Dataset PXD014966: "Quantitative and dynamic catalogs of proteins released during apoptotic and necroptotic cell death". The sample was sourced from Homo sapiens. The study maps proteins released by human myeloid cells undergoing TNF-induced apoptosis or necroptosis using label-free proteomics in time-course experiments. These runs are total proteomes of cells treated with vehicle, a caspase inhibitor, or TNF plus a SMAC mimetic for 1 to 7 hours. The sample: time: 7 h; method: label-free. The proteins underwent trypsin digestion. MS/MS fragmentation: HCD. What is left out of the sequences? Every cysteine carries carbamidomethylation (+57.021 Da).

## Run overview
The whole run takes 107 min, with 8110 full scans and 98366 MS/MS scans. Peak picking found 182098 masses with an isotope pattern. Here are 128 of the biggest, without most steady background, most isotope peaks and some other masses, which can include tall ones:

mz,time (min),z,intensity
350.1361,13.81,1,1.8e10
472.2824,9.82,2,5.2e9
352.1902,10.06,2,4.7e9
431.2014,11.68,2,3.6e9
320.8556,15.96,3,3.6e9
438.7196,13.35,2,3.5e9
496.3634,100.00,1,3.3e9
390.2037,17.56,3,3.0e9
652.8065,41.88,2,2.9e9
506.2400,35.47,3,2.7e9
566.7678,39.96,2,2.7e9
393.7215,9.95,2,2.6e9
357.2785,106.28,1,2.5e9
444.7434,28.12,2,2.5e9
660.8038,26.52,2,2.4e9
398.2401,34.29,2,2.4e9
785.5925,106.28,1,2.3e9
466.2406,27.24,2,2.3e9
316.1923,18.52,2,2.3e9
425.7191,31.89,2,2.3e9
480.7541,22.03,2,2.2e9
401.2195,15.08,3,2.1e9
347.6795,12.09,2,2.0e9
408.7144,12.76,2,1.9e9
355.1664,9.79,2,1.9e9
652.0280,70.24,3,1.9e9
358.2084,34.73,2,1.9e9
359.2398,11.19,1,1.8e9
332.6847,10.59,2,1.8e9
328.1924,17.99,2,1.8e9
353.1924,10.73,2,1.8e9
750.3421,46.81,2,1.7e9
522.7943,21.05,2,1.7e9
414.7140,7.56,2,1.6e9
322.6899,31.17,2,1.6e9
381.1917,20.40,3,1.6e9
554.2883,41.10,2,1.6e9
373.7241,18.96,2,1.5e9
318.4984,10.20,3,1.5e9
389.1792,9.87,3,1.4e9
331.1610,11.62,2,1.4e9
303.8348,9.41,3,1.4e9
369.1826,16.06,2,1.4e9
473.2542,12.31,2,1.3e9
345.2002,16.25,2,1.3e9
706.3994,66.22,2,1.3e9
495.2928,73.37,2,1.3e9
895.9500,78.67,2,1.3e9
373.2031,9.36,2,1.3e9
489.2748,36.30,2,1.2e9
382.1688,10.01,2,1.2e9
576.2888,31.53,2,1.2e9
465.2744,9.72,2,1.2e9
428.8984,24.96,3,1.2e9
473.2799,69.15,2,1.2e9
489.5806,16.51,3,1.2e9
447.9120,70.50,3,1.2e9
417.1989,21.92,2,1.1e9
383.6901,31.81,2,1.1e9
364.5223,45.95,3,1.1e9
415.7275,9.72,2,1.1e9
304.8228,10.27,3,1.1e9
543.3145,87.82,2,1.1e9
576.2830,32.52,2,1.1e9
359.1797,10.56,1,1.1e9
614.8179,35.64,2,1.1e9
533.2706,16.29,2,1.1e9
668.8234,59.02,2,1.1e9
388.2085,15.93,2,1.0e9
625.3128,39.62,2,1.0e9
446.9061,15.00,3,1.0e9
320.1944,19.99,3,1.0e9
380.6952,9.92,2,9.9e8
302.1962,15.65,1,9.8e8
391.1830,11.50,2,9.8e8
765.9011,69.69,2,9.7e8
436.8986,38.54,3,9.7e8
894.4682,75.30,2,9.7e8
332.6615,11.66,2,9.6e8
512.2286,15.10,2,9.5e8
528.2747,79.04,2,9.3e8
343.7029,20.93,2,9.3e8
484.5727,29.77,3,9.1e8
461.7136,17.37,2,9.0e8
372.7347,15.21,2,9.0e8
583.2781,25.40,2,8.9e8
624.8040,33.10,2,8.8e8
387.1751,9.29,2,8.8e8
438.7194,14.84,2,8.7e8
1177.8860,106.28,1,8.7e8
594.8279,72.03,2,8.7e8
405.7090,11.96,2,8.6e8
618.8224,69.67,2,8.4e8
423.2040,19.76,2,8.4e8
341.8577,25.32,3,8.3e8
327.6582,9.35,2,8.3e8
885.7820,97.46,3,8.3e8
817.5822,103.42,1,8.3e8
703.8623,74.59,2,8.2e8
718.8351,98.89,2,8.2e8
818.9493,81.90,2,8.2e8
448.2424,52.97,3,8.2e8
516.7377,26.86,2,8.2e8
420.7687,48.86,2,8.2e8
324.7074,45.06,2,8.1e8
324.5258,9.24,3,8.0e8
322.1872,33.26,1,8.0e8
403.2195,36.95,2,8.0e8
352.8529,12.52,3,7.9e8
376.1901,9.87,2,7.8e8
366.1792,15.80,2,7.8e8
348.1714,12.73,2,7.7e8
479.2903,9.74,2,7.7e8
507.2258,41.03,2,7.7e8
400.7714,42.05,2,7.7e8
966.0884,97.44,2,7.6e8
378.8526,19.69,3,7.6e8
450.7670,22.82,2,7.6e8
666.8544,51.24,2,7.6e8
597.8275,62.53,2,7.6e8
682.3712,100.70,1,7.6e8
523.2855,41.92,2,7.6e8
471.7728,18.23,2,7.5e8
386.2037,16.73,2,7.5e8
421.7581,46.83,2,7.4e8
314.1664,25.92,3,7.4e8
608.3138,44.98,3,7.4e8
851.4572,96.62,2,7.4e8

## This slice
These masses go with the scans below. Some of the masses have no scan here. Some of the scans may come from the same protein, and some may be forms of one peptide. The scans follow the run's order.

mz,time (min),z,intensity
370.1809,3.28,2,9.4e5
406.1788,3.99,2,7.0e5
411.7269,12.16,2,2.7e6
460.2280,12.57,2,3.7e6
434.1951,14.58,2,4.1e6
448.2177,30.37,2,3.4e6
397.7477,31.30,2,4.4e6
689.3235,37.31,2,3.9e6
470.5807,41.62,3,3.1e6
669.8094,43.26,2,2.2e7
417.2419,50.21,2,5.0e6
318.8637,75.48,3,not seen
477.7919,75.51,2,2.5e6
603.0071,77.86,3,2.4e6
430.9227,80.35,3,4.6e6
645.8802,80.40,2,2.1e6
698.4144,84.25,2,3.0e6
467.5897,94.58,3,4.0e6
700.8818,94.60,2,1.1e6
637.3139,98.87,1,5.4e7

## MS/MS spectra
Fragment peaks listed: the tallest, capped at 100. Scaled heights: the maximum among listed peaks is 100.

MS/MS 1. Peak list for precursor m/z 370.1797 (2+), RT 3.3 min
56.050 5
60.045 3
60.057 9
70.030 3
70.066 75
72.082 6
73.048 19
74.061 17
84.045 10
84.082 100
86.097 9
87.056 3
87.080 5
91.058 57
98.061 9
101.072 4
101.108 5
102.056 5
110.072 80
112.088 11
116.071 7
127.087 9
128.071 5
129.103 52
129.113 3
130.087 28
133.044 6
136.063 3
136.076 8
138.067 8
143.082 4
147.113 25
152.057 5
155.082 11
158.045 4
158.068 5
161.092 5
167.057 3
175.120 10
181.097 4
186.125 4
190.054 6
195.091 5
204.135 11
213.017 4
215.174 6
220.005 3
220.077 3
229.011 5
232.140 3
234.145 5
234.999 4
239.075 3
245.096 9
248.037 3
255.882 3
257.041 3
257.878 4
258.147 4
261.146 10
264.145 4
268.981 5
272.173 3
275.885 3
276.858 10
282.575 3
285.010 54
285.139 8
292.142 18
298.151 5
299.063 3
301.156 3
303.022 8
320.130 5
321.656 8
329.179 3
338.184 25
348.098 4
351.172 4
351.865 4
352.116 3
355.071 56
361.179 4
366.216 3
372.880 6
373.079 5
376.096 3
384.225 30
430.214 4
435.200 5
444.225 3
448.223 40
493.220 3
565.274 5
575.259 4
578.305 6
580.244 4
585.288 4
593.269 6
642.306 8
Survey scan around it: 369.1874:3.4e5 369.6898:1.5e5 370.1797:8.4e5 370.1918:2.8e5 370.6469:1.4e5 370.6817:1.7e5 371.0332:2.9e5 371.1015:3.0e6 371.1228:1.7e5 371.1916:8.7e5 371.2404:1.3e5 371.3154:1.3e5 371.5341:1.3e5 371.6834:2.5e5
Explained peaks:
147.113,y1 +K
204.135,y2 +G
351.172,y3 +M(+15.99)
448.223,y4 +P
585.288,y5 +H
642.306,y6 +G
321.656,y6++
155.082,b2 +PG
292.142,b3 +H
129.103,y1-H2O
130.087,y1-NH3
186.125,y2-H2O
384.225,y4-CH4SO
430.214,y4-H2O
578.305,y6-CH4SO
127.087,a2
264.145,a3
338.184,p-CH4SO++
361.179,p-H2O++
70.066,Imm-P
84.082,Imm-K-NH3
101.108,Imm-K
110.072,Imm-H
Putative peptide: PGHPM(+15.99)GK - 99%

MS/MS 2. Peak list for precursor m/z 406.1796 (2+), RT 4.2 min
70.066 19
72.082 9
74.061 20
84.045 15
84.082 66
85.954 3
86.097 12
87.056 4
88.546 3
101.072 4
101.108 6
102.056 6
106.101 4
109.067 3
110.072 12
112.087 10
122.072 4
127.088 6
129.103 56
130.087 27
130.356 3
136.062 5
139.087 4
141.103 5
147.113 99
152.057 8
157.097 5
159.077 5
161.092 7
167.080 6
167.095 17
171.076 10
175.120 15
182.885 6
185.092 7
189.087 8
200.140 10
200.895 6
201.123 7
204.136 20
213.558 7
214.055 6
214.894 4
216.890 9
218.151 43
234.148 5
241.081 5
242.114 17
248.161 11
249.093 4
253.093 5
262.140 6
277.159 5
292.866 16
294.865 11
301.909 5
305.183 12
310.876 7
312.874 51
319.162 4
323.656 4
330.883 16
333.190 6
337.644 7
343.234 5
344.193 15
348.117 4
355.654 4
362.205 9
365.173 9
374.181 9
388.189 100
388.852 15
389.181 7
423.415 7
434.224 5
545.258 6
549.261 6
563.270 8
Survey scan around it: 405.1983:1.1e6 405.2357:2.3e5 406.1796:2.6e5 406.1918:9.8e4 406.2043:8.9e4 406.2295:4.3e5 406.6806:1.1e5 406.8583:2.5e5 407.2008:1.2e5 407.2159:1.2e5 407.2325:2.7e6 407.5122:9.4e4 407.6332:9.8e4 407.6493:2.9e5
Explained peaks:
147.113,y1 +K
234.148,y2 +S
305.183,y3 +A
434.224,y4 +E
563.270,y5 +E
355.654,y6++ +M(+15.99)
249.093,b2 +TM(+15.99)
129.103,y1-H2O
130.087,y1-NH3
545.258,y5-H2O
323.656,y6-CH4SO++
185.092,b2-CH4SO
74.061,a1
374.181,p-CH4SO++
84.045,Imm-E-H2O
84.082,Imm-K-NH3
101.108,Imm-K
102.056,Imm-E
Putative peptide: TM(+15.99)EEASK - 99%

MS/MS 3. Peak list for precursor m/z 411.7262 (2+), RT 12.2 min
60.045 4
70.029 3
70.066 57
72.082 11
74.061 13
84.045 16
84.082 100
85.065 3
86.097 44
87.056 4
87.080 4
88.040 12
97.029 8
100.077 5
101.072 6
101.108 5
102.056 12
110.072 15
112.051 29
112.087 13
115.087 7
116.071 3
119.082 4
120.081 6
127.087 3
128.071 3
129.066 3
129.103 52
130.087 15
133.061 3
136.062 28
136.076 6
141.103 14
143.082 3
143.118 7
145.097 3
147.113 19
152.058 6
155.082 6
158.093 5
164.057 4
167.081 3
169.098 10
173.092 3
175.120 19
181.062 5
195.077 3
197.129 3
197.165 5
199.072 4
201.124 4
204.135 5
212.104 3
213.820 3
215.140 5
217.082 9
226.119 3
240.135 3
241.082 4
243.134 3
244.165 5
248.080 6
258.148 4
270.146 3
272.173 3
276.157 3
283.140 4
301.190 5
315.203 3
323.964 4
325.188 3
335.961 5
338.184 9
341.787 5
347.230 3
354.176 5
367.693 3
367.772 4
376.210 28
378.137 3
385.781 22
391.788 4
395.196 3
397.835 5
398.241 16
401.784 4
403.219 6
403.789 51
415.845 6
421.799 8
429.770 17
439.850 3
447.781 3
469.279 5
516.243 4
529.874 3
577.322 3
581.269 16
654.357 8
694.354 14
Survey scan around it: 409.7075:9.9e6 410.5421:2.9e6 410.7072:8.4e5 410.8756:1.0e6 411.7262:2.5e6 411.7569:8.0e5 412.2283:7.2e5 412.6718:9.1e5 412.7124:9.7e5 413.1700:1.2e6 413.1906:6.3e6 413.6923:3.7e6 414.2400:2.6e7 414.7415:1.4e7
Explained peaks:
147.113,y1 +K
204.135,y2 +G
301.190,y3 +P
398.241,y4 +P
469.279,y5 +A
654.357,y7 +GQ
376.210,y8++ +P
169.098,b2 +AP
226.119,b3 +G
354.176,b4 +Q
129.103,y1-H2O
130.087,y1-NH3
367.693,y8-NH3++
141.103,a2
403.219,p-NH3++
283.140,PGQ internal
70.066,Imm-P
84.045,Imm-Q-NH3
84.082,Imm-K-NH3
101.072,Imm-Q
101.108,Imm-K
Putative peptide: APGQAPPGK - 99%

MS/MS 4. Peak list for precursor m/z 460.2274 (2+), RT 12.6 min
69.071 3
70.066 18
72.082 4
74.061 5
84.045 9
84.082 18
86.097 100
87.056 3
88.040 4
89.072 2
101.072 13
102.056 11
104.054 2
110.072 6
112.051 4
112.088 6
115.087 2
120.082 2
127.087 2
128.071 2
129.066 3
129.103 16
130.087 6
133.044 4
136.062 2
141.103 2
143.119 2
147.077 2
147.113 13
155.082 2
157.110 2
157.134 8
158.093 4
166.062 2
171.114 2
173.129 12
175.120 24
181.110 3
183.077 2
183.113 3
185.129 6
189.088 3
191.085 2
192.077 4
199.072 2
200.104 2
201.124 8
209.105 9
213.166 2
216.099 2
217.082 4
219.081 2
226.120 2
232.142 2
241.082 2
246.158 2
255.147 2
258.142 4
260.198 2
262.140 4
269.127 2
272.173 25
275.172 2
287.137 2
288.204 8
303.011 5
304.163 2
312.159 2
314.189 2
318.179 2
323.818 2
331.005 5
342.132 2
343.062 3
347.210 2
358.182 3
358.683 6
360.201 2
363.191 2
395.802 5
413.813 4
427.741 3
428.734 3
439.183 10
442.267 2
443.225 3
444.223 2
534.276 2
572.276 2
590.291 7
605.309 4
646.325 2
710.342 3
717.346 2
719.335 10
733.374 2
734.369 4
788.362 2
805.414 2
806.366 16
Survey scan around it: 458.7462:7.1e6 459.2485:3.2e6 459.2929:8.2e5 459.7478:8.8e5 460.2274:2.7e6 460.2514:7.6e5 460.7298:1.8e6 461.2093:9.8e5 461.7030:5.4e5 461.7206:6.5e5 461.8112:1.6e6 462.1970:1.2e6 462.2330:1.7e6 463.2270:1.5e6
Explained peaks:
175.120,y1 +R
246.158,y2 +A
360.201,y3 +N
590.291,y5 +ET
719.335,y6 +E
806.366,y7 +S
201.124,b2 +IS
157.110,y1-H2O
158.093,y1-NH3
444.223,y4-NH3
572.276,y5-H2O
287.137,y5-NH3++
788.362,y7-H2O
183.113,b2-H2O
312.159,b3-H2O
173.129,a2
74.061,Imm-T
84.045,Imm-E-H2O
86.097,Imm-L/I
87.056,Imm-N
102.056,Imm-E
112.088,Imm-R-NH3
Putative peptide: ISEETNAR - 99%

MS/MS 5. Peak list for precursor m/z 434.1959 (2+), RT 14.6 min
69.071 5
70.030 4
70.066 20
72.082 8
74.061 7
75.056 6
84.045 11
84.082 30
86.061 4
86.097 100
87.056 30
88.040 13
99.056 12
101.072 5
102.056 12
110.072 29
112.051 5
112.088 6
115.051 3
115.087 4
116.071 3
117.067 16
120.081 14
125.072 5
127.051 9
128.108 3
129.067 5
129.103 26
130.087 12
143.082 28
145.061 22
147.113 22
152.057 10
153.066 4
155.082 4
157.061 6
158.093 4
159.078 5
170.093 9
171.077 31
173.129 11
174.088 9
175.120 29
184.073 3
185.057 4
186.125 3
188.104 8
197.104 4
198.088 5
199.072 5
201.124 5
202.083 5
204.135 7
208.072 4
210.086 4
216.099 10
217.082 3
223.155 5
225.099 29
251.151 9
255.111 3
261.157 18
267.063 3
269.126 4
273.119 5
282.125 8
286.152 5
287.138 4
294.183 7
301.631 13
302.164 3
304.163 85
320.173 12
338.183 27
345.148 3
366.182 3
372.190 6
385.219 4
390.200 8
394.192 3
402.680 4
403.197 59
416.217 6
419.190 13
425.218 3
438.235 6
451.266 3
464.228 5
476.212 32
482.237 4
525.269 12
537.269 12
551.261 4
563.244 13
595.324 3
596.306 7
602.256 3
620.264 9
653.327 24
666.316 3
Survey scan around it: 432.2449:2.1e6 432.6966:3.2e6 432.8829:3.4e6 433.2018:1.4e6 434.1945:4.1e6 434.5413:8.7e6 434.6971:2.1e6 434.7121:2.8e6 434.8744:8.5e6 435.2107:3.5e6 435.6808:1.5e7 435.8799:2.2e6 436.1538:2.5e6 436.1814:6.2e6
Explained peaks:
147.113,y1 +K
204.135,y2 +G
261.157,y3 +G
390.200,y4 +E
537.269,y5 +F
666.316,y6 +E
202.083,b2 +NS
129.103,y1-H2O
130.087,y1-NH3
186.125,y2-H2O
372.190,y4-H2O
184.073,b2-H2O
185.057,b2-NH3
87.056,a1
174.088,a2
84.045,Imm-E-H2O
84.082,Imm-K-NH3
102.056,Imm-E
120.081,Imm-F
Putative peptide: NSEFEGGK - 90%
Probable co-eluting peptide: ISHLSGSGSGDER, charge 3, m/z 434.54; its peaks: y1 175.120, b2 201.124, y2 304.163, b3 338.183, y3 419.190, b4 451.266, y4 476.212, y5 563.244, b6 595.324, y6 620.264

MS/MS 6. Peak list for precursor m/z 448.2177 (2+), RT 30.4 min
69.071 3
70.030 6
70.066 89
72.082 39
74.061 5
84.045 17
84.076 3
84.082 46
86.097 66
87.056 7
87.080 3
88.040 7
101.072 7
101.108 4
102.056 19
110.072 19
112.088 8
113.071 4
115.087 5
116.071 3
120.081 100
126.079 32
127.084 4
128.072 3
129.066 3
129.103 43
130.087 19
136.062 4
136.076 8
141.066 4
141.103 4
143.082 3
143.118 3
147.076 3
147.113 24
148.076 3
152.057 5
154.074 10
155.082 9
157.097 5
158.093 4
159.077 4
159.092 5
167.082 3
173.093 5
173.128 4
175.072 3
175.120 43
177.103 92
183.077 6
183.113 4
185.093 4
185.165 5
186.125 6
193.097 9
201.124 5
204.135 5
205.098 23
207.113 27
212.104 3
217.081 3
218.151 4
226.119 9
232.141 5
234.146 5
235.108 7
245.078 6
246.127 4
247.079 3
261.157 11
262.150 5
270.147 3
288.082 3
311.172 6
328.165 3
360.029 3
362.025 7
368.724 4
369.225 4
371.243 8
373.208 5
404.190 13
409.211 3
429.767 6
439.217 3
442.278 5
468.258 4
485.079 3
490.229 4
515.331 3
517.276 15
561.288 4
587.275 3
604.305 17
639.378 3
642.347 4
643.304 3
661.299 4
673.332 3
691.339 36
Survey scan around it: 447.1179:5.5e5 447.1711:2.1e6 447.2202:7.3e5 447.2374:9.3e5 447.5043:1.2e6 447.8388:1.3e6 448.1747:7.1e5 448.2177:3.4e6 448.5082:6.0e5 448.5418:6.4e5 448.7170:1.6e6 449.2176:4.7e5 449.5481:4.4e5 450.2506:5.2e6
Explained peaks:
175.120,y1 +R
404.190,y3 +ND
517.276,y4 +L
604.305,y5 +S
691.339,y6 +S
205.098,b2 +GF
158.093,y1-NH3
587.275,y5-NH3
673.332,y6-H2O
177.103,a2
439.217,p-H2O++
86.097,Imm-L/I
87.056,Imm-N
88.040,Imm-D
112.088,Imm-R-NH3
120.081,Imm-F
Putative peptide: GFSSLNDR - 99%

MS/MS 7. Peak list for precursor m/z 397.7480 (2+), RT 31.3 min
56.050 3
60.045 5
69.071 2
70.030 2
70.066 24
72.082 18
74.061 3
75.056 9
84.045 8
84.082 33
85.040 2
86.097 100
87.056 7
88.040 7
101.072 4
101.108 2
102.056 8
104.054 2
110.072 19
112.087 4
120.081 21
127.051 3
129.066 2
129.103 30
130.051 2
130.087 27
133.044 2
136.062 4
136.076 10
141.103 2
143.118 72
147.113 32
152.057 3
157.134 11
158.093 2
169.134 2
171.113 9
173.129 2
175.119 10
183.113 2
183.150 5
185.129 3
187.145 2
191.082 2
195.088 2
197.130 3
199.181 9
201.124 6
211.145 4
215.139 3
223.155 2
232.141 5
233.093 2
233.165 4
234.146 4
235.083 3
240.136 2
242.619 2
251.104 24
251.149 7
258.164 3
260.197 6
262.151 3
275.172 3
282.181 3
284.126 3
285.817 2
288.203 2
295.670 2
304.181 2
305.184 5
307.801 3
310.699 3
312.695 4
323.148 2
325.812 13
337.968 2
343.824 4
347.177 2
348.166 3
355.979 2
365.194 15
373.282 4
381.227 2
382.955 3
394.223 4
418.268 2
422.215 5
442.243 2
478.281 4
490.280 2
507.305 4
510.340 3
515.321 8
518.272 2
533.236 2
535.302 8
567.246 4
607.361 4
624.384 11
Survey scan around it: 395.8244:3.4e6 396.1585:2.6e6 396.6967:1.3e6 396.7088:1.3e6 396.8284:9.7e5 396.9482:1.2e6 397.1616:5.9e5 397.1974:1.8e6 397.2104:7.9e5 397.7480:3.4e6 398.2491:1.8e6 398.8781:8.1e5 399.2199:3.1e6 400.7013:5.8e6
Explained peaks:
147.113,y1 +K
260.197,y2 +L
373.282,y3 +L
510.340,y4 +H
624.384,y5 +N
312.695,y5++
171.113,b2 +GI
422.215,b4 +NH
535.302,b5 +L
129.103,y1-H2O
130.087,y1-NH3
607.361,y5-NH3
304.181,y5-NH3++
518.272,b5-NH3
143.118,a2
394.223,a4
507.305,a5
223.155,HL-CO internal
251.149,HL internal
365.194,INH internal
478.281,INHL internal
84.082,Imm-K-NH3
86.097,Imm-L/I
87.056,Imm-N
101.108,Imm-K
110.072,Imm-H
Putative peptide: GINHLLK - 95%

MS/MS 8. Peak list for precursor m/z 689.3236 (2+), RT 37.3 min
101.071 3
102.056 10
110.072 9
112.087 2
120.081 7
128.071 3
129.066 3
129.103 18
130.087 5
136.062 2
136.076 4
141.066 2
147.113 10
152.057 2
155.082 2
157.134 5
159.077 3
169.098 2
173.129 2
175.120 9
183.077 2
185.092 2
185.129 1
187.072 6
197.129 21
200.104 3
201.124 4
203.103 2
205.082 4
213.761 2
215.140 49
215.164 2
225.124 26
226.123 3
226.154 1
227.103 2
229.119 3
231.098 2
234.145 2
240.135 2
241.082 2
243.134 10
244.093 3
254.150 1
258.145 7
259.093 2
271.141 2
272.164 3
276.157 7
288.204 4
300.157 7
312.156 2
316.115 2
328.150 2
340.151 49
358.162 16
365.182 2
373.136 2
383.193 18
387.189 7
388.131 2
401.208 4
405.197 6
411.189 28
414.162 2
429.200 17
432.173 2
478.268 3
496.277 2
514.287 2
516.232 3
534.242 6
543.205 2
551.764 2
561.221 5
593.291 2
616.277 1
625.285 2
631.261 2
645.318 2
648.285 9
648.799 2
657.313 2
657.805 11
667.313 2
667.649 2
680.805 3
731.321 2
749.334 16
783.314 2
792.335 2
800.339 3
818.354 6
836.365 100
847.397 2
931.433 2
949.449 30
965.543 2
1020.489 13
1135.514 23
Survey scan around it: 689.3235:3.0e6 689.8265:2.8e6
Explained peaks:
147.113,y1 +K
276.157,y2 +E
405.197,y3 +E
534.242,y4 +E
648.285,y5 +N
749.334,y6 +T
836.365,y7 +S
949.449,y8 +I
1020.489,y9 +A
1135.514,y10 +D
243.134,b2 +EL
358.162,b3 +D
429.200,b4 +A
129.103,y1-H2O
130.087,y1-NH3
258.145,y2-H2O
387.189,y3-H2O
516.232,y4-H2O
631.261,y5-NH3
731.321,y6-H2O
818.354,y7-H2O
931.433,y8-H2O
225.124,b2-H2O
340.151,b3-H2O
411.189,b4-H2O
102.056,a1
215.140,a2
680.805,p-NH3++
157.134,AI-CO internal
159.077,DA-CO internal
173.129,IS-CO internal
185.129,AI internal
187.072,DA internal
201.124,IS internal
229.119,LD internal
231.098,EE-CO internal
241.082,EE-H2O internal
244.093,NE internal
259.093,EE internal
300.157,LDA internal
373.136,NEE internal
432.173,STNE internal
Putative peptide: ELDAISTNEEEK - 99%

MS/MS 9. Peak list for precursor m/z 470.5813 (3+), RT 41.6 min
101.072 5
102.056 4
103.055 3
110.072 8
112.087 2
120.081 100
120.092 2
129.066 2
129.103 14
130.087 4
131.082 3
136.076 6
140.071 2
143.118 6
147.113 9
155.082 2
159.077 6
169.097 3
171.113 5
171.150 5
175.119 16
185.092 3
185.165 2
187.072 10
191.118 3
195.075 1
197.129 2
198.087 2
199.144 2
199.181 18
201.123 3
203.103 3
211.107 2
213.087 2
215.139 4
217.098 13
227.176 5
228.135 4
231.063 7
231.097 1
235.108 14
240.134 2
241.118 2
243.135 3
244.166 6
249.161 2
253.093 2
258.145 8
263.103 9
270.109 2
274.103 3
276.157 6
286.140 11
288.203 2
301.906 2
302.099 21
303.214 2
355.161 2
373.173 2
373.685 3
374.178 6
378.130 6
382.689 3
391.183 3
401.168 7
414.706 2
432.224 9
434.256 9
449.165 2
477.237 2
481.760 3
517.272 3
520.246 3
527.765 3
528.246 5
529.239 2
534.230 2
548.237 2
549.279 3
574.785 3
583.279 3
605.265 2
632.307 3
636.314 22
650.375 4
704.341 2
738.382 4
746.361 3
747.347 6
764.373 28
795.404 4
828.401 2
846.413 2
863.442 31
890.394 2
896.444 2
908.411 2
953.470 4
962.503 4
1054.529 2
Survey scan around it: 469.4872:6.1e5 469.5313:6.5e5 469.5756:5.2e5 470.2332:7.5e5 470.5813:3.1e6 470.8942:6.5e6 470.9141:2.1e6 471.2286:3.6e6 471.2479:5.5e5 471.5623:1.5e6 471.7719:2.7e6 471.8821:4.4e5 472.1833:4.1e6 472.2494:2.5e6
Explained peaks:
147.113,y1 +K
276.157,y2 +E
391.183,y3 +D
528.246,y4 +H
738.382,y6 +PL
795.404,y7 +G
896.444,y8 +T
953.470,y9 +G
477.237,y9++
1054.529,y10 +T
527.765,y10++
227.176,b2 +LL
632.307,b12++
129.103,y1-H2O
130.087,y1-NH3
258.145,y2-H2O
373.173,y3-H2O
583.279,y11-H2O++
199.181,a2
102.056,Imm-E
110.072,Imm-H
Putative peptide: LLETGTGPLHDEK - 99%

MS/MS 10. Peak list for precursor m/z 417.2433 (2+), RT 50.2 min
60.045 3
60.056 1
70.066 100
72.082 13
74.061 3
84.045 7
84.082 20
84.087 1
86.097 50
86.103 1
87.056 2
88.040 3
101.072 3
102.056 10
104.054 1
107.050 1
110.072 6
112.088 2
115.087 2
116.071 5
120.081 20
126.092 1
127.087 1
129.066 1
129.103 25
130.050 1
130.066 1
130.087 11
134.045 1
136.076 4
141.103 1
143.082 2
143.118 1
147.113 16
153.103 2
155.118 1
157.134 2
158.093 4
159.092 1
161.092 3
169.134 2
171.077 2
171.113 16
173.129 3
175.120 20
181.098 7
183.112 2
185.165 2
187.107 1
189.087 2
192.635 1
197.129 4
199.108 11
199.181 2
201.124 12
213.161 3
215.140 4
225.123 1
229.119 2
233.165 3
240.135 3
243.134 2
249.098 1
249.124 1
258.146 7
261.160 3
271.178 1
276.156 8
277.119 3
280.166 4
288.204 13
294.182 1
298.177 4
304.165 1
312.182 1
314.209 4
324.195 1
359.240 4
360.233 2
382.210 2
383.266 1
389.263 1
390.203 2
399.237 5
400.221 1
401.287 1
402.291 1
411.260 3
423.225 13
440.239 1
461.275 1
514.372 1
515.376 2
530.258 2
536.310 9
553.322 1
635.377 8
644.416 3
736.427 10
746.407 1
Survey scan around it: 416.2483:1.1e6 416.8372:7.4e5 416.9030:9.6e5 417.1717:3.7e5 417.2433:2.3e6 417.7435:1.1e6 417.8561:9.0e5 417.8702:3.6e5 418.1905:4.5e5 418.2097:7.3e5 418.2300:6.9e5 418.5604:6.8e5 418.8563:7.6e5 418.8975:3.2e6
Explained peaks:
147.113,y1 +K
276.156,y2 +E
423.225,y3 +F
536.310,y4 +L
635.377,y5 +V
736.427,y6 +T
199.108,b2 +PT
298.177,b3 +V
411.260,b4 +L
129.103,y1-H2O
130.087,y1-NH3
258.146,y2-H2O
181.098,b2-H2O
280.166,b3-H2O
171.113,a2
383.266,a4
173.129,TV-CO internal
183.112,TV-H2O internal
185.165,VL-CO internal
201.124,TV internal
213.161,VL internal
233.165,LF-CO internal
249.124,FE-CO internal
261.160,LF internal
277.119,FE internal
314.209,TVL internal
390.203,LFE internal
461.275,TVLF internal
70.066,Imm-P
72.082,Imm-V
74.061,Imm-T
84.045,Imm-E-H2O
84.082,Imm-K-NH3
86.097,Imm-L/I
102.056,Imm-E
120.081,Imm-F
Putative peptide: PTVLFEK - 99%

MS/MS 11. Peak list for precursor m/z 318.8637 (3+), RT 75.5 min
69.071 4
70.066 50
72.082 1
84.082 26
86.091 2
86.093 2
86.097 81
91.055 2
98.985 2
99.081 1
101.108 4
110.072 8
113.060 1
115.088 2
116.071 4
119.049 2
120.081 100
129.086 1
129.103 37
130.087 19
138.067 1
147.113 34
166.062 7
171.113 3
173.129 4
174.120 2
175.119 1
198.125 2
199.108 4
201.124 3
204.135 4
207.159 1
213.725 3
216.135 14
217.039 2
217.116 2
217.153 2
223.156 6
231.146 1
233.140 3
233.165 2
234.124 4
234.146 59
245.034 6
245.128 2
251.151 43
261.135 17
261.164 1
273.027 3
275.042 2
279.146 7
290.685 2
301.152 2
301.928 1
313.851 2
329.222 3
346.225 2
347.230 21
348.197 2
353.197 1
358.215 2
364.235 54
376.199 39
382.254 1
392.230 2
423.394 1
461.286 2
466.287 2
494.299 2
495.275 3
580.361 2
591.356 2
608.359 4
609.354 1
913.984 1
Explained peaks:
147.113,y1 +K
234.146,y2 +S
347.230,y3 +I
174.120,y3++
494.299,y4 +F
591.356,y5 +P
251.151,b2 +IH
364.235,b3 +I
461.286,b4 +P
231.146,b4++
608.359,b5 +F
129.103,y1-H2O
130.087,y1-NH3
216.135,y2-H2O
217.116,y2-NH3
329.222,y3-H2O
233.140,b2-H2O
346.225,b3-H2O
223.156,a2
580.361,a5
173.129,IS-CO internal
201.124,IS internal
245.128,PF internal
358.215,IPF internal
495.275,HIPF internal
70.066,Imm-P
84.082,Imm-K-NH3
86.097,Imm-L/I
101.108,Imm-K
110.072,Imm-H
120.081,Imm-F
Putative peptide: IHIPFISK - 99%

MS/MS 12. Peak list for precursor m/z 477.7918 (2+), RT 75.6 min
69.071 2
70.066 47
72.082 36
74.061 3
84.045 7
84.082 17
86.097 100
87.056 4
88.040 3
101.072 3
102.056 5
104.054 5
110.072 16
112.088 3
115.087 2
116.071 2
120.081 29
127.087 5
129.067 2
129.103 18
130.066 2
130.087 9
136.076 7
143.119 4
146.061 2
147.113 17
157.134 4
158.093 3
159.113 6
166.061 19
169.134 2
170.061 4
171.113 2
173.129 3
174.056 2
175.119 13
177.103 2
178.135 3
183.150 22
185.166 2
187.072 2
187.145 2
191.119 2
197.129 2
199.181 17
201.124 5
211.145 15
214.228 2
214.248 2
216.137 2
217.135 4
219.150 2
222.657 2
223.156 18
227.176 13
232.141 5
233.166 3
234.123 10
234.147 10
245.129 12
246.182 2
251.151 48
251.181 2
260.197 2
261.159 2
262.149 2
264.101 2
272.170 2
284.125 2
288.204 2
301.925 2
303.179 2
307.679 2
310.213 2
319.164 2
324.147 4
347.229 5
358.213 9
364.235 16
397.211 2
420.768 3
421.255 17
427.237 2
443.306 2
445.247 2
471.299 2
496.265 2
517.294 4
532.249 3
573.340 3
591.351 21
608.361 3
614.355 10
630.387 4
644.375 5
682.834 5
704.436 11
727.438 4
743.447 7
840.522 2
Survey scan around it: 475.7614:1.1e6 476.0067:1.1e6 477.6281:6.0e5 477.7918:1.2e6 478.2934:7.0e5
Same neutral mass as scan 11, in a different charge state and at about the same time. Shared peaks include scan 11's b2, b3, b5, y1, y2, y3 and y5.
Explained peaks:
147.113,y1 +K
234.147,y2 +S
347.229,y3 +I
591.351,y5 +PF
704.436,y6 +I
421.255,y7++ +H
251.151,b2 +IH
364.235,b3 +I
608.361,b5 +PF
129.103,y1-H2O
130.087,y1-NH3
216.137,y2-H2O
573.340,y5-H2O
223.156,a2
173.129,IS-CO internal
183.150,IP-CO internal
201.124,IS internal
211.145,IP internal
217.135,PF-CO internal
233.166,FI-CO internal
245.129,PF internal
261.159,FI internal
358.213,IPF internal
445.247,PFIS internal
471.299,IPFI internal
70.066,Imm-P
84.082,Imm-K-NH3
86.097,Imm-L/I
110.072,Imm-H
120.081,Imm-F
Putative peptide: IHIPFISK - 98%

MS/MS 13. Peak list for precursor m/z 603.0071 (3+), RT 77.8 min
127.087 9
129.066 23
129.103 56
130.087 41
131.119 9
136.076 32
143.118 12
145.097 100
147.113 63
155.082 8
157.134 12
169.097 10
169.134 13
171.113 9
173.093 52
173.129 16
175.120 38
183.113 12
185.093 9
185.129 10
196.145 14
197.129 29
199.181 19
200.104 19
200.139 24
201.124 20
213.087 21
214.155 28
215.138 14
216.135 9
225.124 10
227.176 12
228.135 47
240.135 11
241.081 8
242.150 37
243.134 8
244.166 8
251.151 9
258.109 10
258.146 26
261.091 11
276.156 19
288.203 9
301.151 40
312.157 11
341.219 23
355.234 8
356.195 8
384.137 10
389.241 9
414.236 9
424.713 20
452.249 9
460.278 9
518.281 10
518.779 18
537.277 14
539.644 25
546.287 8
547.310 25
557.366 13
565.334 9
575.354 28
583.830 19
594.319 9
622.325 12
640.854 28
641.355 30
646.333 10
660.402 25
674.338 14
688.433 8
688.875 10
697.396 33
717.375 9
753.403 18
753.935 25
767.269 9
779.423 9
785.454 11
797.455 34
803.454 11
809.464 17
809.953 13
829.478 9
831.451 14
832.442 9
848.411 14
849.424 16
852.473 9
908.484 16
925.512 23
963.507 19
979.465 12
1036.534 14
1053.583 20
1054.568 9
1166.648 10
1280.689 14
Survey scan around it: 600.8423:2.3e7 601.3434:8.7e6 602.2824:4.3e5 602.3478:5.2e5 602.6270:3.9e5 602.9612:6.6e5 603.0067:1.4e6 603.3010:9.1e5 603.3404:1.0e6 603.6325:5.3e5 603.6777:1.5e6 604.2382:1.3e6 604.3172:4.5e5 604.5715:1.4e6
Explained peaks:
147.113,y1 +K
276.156,y2 +E
389.241,y3 +L
460.278,y4 +A
547.310,y5 +S
660.402,y6 +L
797.455,y7 +H
925.512,y8 +Q
1053.583,y9 +Q
1166.648,y10 +L
583.830,y10++
1280.689,y11 +N
640.854,y11++
697.396,y12++ +L
753.935,y13++ +I
173.093,b2 +TA
301.151,b3 +Q
414.236,b4 +I
129.103,y1-H2O
130.087,y1-NH3
258.146,y2-H2O
908.484,y8-NH3
1036.534,y9-NH3
518.281,y9-H2O++
518.779,y9-NH3++
688.875,y12-NH3++
155.082,b2-H2O
145.097,a2
157.134,AL-CO internal
173.129,LS-CO internal
183.113,LS-H2O internal
185.129,AL internal
199.181,IL-CO internal
200.104,AQ internal
200.139,LN-CO internal
201.124,LS internal
214.155,QI-CO internal
215.138,LE-CO internal
225.124,LE-H2O internal
227.176,IL internal
228.135,LN internal
242.150,QI internal
243.134,LE internal
251.151,HL internal
341.219,ILN internal
355.234,QIL internal
356.195,NLQ internal
641.355,y11++ iso1
Putative peptide: TAQILNLQQHLSALEK - 99%

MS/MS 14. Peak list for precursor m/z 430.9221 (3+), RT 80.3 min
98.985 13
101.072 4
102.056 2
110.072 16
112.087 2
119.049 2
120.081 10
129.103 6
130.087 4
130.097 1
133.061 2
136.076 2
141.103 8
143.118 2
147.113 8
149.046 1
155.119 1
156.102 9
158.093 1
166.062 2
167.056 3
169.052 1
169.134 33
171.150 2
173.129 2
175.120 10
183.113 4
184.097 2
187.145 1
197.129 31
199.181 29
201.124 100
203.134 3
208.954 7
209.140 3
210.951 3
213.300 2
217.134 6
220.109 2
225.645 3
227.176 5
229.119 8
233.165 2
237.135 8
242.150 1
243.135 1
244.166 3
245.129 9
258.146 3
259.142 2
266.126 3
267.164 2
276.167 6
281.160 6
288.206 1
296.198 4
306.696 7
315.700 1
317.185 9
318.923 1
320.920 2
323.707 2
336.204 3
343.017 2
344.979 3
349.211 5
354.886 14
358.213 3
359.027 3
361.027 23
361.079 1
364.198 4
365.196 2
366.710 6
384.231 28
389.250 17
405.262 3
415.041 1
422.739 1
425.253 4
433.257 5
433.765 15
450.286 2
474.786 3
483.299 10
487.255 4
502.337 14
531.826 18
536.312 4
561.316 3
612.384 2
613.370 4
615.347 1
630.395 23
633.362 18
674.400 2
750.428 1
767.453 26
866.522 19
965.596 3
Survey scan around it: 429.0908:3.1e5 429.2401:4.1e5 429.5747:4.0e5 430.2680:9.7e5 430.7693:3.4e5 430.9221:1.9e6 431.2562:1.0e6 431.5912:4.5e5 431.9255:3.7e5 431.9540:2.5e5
Explained peaks:
175.120,y1 +R
276.167,y2 +T
389.250,y3 +L
502.337,y4 +L
630.395,y5 +Q
315.700,y5++
767.453,y6 +H
384.231,y6++
866.522,y7 +V
433.765,y7++
965.596,y8 +V
483.299,y8++
531.826,y9++ +P
354.886,y9+++
229.119,b2 +DI
158.093,y1-NH3
259.142,y2-NH3
612.384,y5-H2O
613.370,y5-NH3
306.696,y5-H2O++
750.428,y6-NH3
474.786,y8-NH3++
201.124,a2
169.134,PV-CO internal
197.129,PV internal
199.181,LL-CO internal
209.140,VH-CO internal
227.176,LL internal
237.135,VH internal
242.150,QL internal
266.126,HQ internal
296.198,PVV internal
336.204,VVH internal
365.196,VHQ internal
433.257,PVVH internal
561.316,PVVHQ internal
674.400,PVVHQL internal
101.072,Imm-Q
110.072,Imm-H
112.087,Imm-R-NH3
Putative peptide: DIPVVHQLLTR - 99%

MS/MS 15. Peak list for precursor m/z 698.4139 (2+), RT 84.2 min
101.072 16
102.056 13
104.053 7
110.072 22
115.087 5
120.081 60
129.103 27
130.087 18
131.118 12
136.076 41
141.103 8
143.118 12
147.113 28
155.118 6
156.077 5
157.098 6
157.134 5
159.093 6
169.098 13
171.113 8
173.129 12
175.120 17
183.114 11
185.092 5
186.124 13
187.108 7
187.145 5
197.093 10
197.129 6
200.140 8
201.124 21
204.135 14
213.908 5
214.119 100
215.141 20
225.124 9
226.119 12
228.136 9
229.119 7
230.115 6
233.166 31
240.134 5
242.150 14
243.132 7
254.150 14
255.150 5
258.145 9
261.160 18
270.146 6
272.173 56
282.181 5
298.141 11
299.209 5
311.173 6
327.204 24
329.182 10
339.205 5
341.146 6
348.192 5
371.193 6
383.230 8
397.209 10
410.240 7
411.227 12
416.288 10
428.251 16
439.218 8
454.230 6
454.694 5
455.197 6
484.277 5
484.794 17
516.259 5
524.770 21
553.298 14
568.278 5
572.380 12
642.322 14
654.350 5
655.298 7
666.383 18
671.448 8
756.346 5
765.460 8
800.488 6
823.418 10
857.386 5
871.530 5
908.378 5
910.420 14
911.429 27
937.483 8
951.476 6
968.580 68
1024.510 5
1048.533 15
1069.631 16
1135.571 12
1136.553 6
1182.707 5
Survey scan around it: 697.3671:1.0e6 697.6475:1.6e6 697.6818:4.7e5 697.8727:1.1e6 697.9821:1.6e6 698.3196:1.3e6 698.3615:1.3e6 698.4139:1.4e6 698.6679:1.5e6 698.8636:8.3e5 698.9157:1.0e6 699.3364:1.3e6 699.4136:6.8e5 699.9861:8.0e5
Explained peaks: nothing assigned
Putative peptide: no peptide assigned

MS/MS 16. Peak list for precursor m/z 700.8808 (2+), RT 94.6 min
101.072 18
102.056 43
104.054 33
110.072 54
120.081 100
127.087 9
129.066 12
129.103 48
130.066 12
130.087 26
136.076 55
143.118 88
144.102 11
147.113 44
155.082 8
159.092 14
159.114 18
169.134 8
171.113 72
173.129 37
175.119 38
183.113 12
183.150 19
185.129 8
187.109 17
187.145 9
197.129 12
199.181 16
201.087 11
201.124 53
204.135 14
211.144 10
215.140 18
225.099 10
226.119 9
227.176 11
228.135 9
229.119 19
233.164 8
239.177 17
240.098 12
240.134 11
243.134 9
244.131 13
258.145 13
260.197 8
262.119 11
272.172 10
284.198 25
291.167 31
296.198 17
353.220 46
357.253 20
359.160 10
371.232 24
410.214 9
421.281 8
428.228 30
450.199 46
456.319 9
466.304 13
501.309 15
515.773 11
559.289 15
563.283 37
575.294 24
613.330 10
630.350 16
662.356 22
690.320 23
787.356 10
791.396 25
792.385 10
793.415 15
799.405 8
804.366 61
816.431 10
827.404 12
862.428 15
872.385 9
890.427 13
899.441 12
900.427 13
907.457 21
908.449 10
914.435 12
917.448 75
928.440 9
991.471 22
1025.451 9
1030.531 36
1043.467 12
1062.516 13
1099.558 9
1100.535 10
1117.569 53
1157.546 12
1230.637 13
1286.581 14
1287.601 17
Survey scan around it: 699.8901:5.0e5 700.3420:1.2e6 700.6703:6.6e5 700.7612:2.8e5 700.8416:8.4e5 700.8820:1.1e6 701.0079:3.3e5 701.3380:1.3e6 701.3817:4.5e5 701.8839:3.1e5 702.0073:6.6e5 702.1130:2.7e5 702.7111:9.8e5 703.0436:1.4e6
Explained peaks:
147.113,y1 +K
204.135,y2 +G
291.167,y3 +S
428.228,y4 +H
575.294,y5 +F
690.320,y6 +D
804.366,y7 +N
917.448,y8 +L
1030.531,y9 +L
515.773,y9++
1117.569,y10 +S
559.289,y10++
1230.637,y11 +L
171.113,b2 +GL
284.198,b3 +L
371.232,b4 +S
129.103,y1-H2O
130.087,y1-NH3
187.109,y2-NH3
410.214,y4-H2O
899.441,y8-H2O
900.427,y8-NH3
1099.558,y10-H2O
1100.535,y10-NH3
353.220,b4-H2O
466.304,b5-H2O
143.118,a2
173.129,LS-CO internal
183.113,LS-H2O internal
199.181,LL-CO internal
201.124,LS internal
225.099,HS internal
227.176,LL internal
228.135,LN internal
110.072,Imm-H
120.081,Imm-F
Putative peptide: GLLSLLNDFHSGK - 99%

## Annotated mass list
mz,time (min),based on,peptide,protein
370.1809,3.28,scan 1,PGHPM(+15.99)GK,NRDC
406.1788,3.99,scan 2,TM(+15.99)EEASK,NMT1
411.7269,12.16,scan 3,APGQAPPGK,DDX11L8 (or a close relative)
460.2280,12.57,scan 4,ISEETNAR,SMC6
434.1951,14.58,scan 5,NSEFEGGK,NUP88
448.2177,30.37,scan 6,GFSSLNDR,ZZEF1
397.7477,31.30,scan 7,GINHLLK,PRIM1
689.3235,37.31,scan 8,ELDAISTNEEEK,PRIM1
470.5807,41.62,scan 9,LLETGTGPLHDEK,DDX11L8 (or a close relative)
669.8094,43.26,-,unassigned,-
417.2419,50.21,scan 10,PTVLFEK,MAP1S
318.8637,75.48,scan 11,IHIPFISK,COPS2
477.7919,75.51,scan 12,IHIPFISK,COPS2
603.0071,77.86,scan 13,TAQILNLQQHLSALEK,SMC6
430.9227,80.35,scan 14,DIPVVHQLLTR,NMT1
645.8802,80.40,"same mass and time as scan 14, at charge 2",DIPVVHQLLTR,NMT1
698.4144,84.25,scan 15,unassigned,-
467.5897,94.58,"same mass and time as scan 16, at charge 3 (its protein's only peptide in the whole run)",GLLSLLNDFHSGK,CCDC28A (rests on one peptide)
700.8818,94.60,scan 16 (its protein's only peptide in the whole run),GLLSLLNDFHSGK,CCDC28A (rests on one peptide)
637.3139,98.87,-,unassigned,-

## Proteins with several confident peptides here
- Scans 2 and 14: 2 peptides of Glycylpeptide N-tetradecanoyltransferase 1 (NMT1, P30419). These scans cover residues 108-114 and 345-355 of its 496 residues.
- Scans 3 and 9: 2 peptides of Putative ATP-dependent DNA helicase DDX11-like protein 8 (DDX11L8, A8MPP1). These scans cover residues 76-88 and 823-831 of its 907 residues. Each could also come from a close relative.
- Scans 4 and 13: 2 peptides of Structural maintenance of chromosomes protein 6 (SMC6, Q96SB8). These scans cover residues 335-342 and 679-694 of its 1091 residues.
- Scans 7 and 8: 2 peptides of DNA primase small subunit (PRIM1, P49642). These scans cover residues 312-318 and 356-367 of its 420 residues.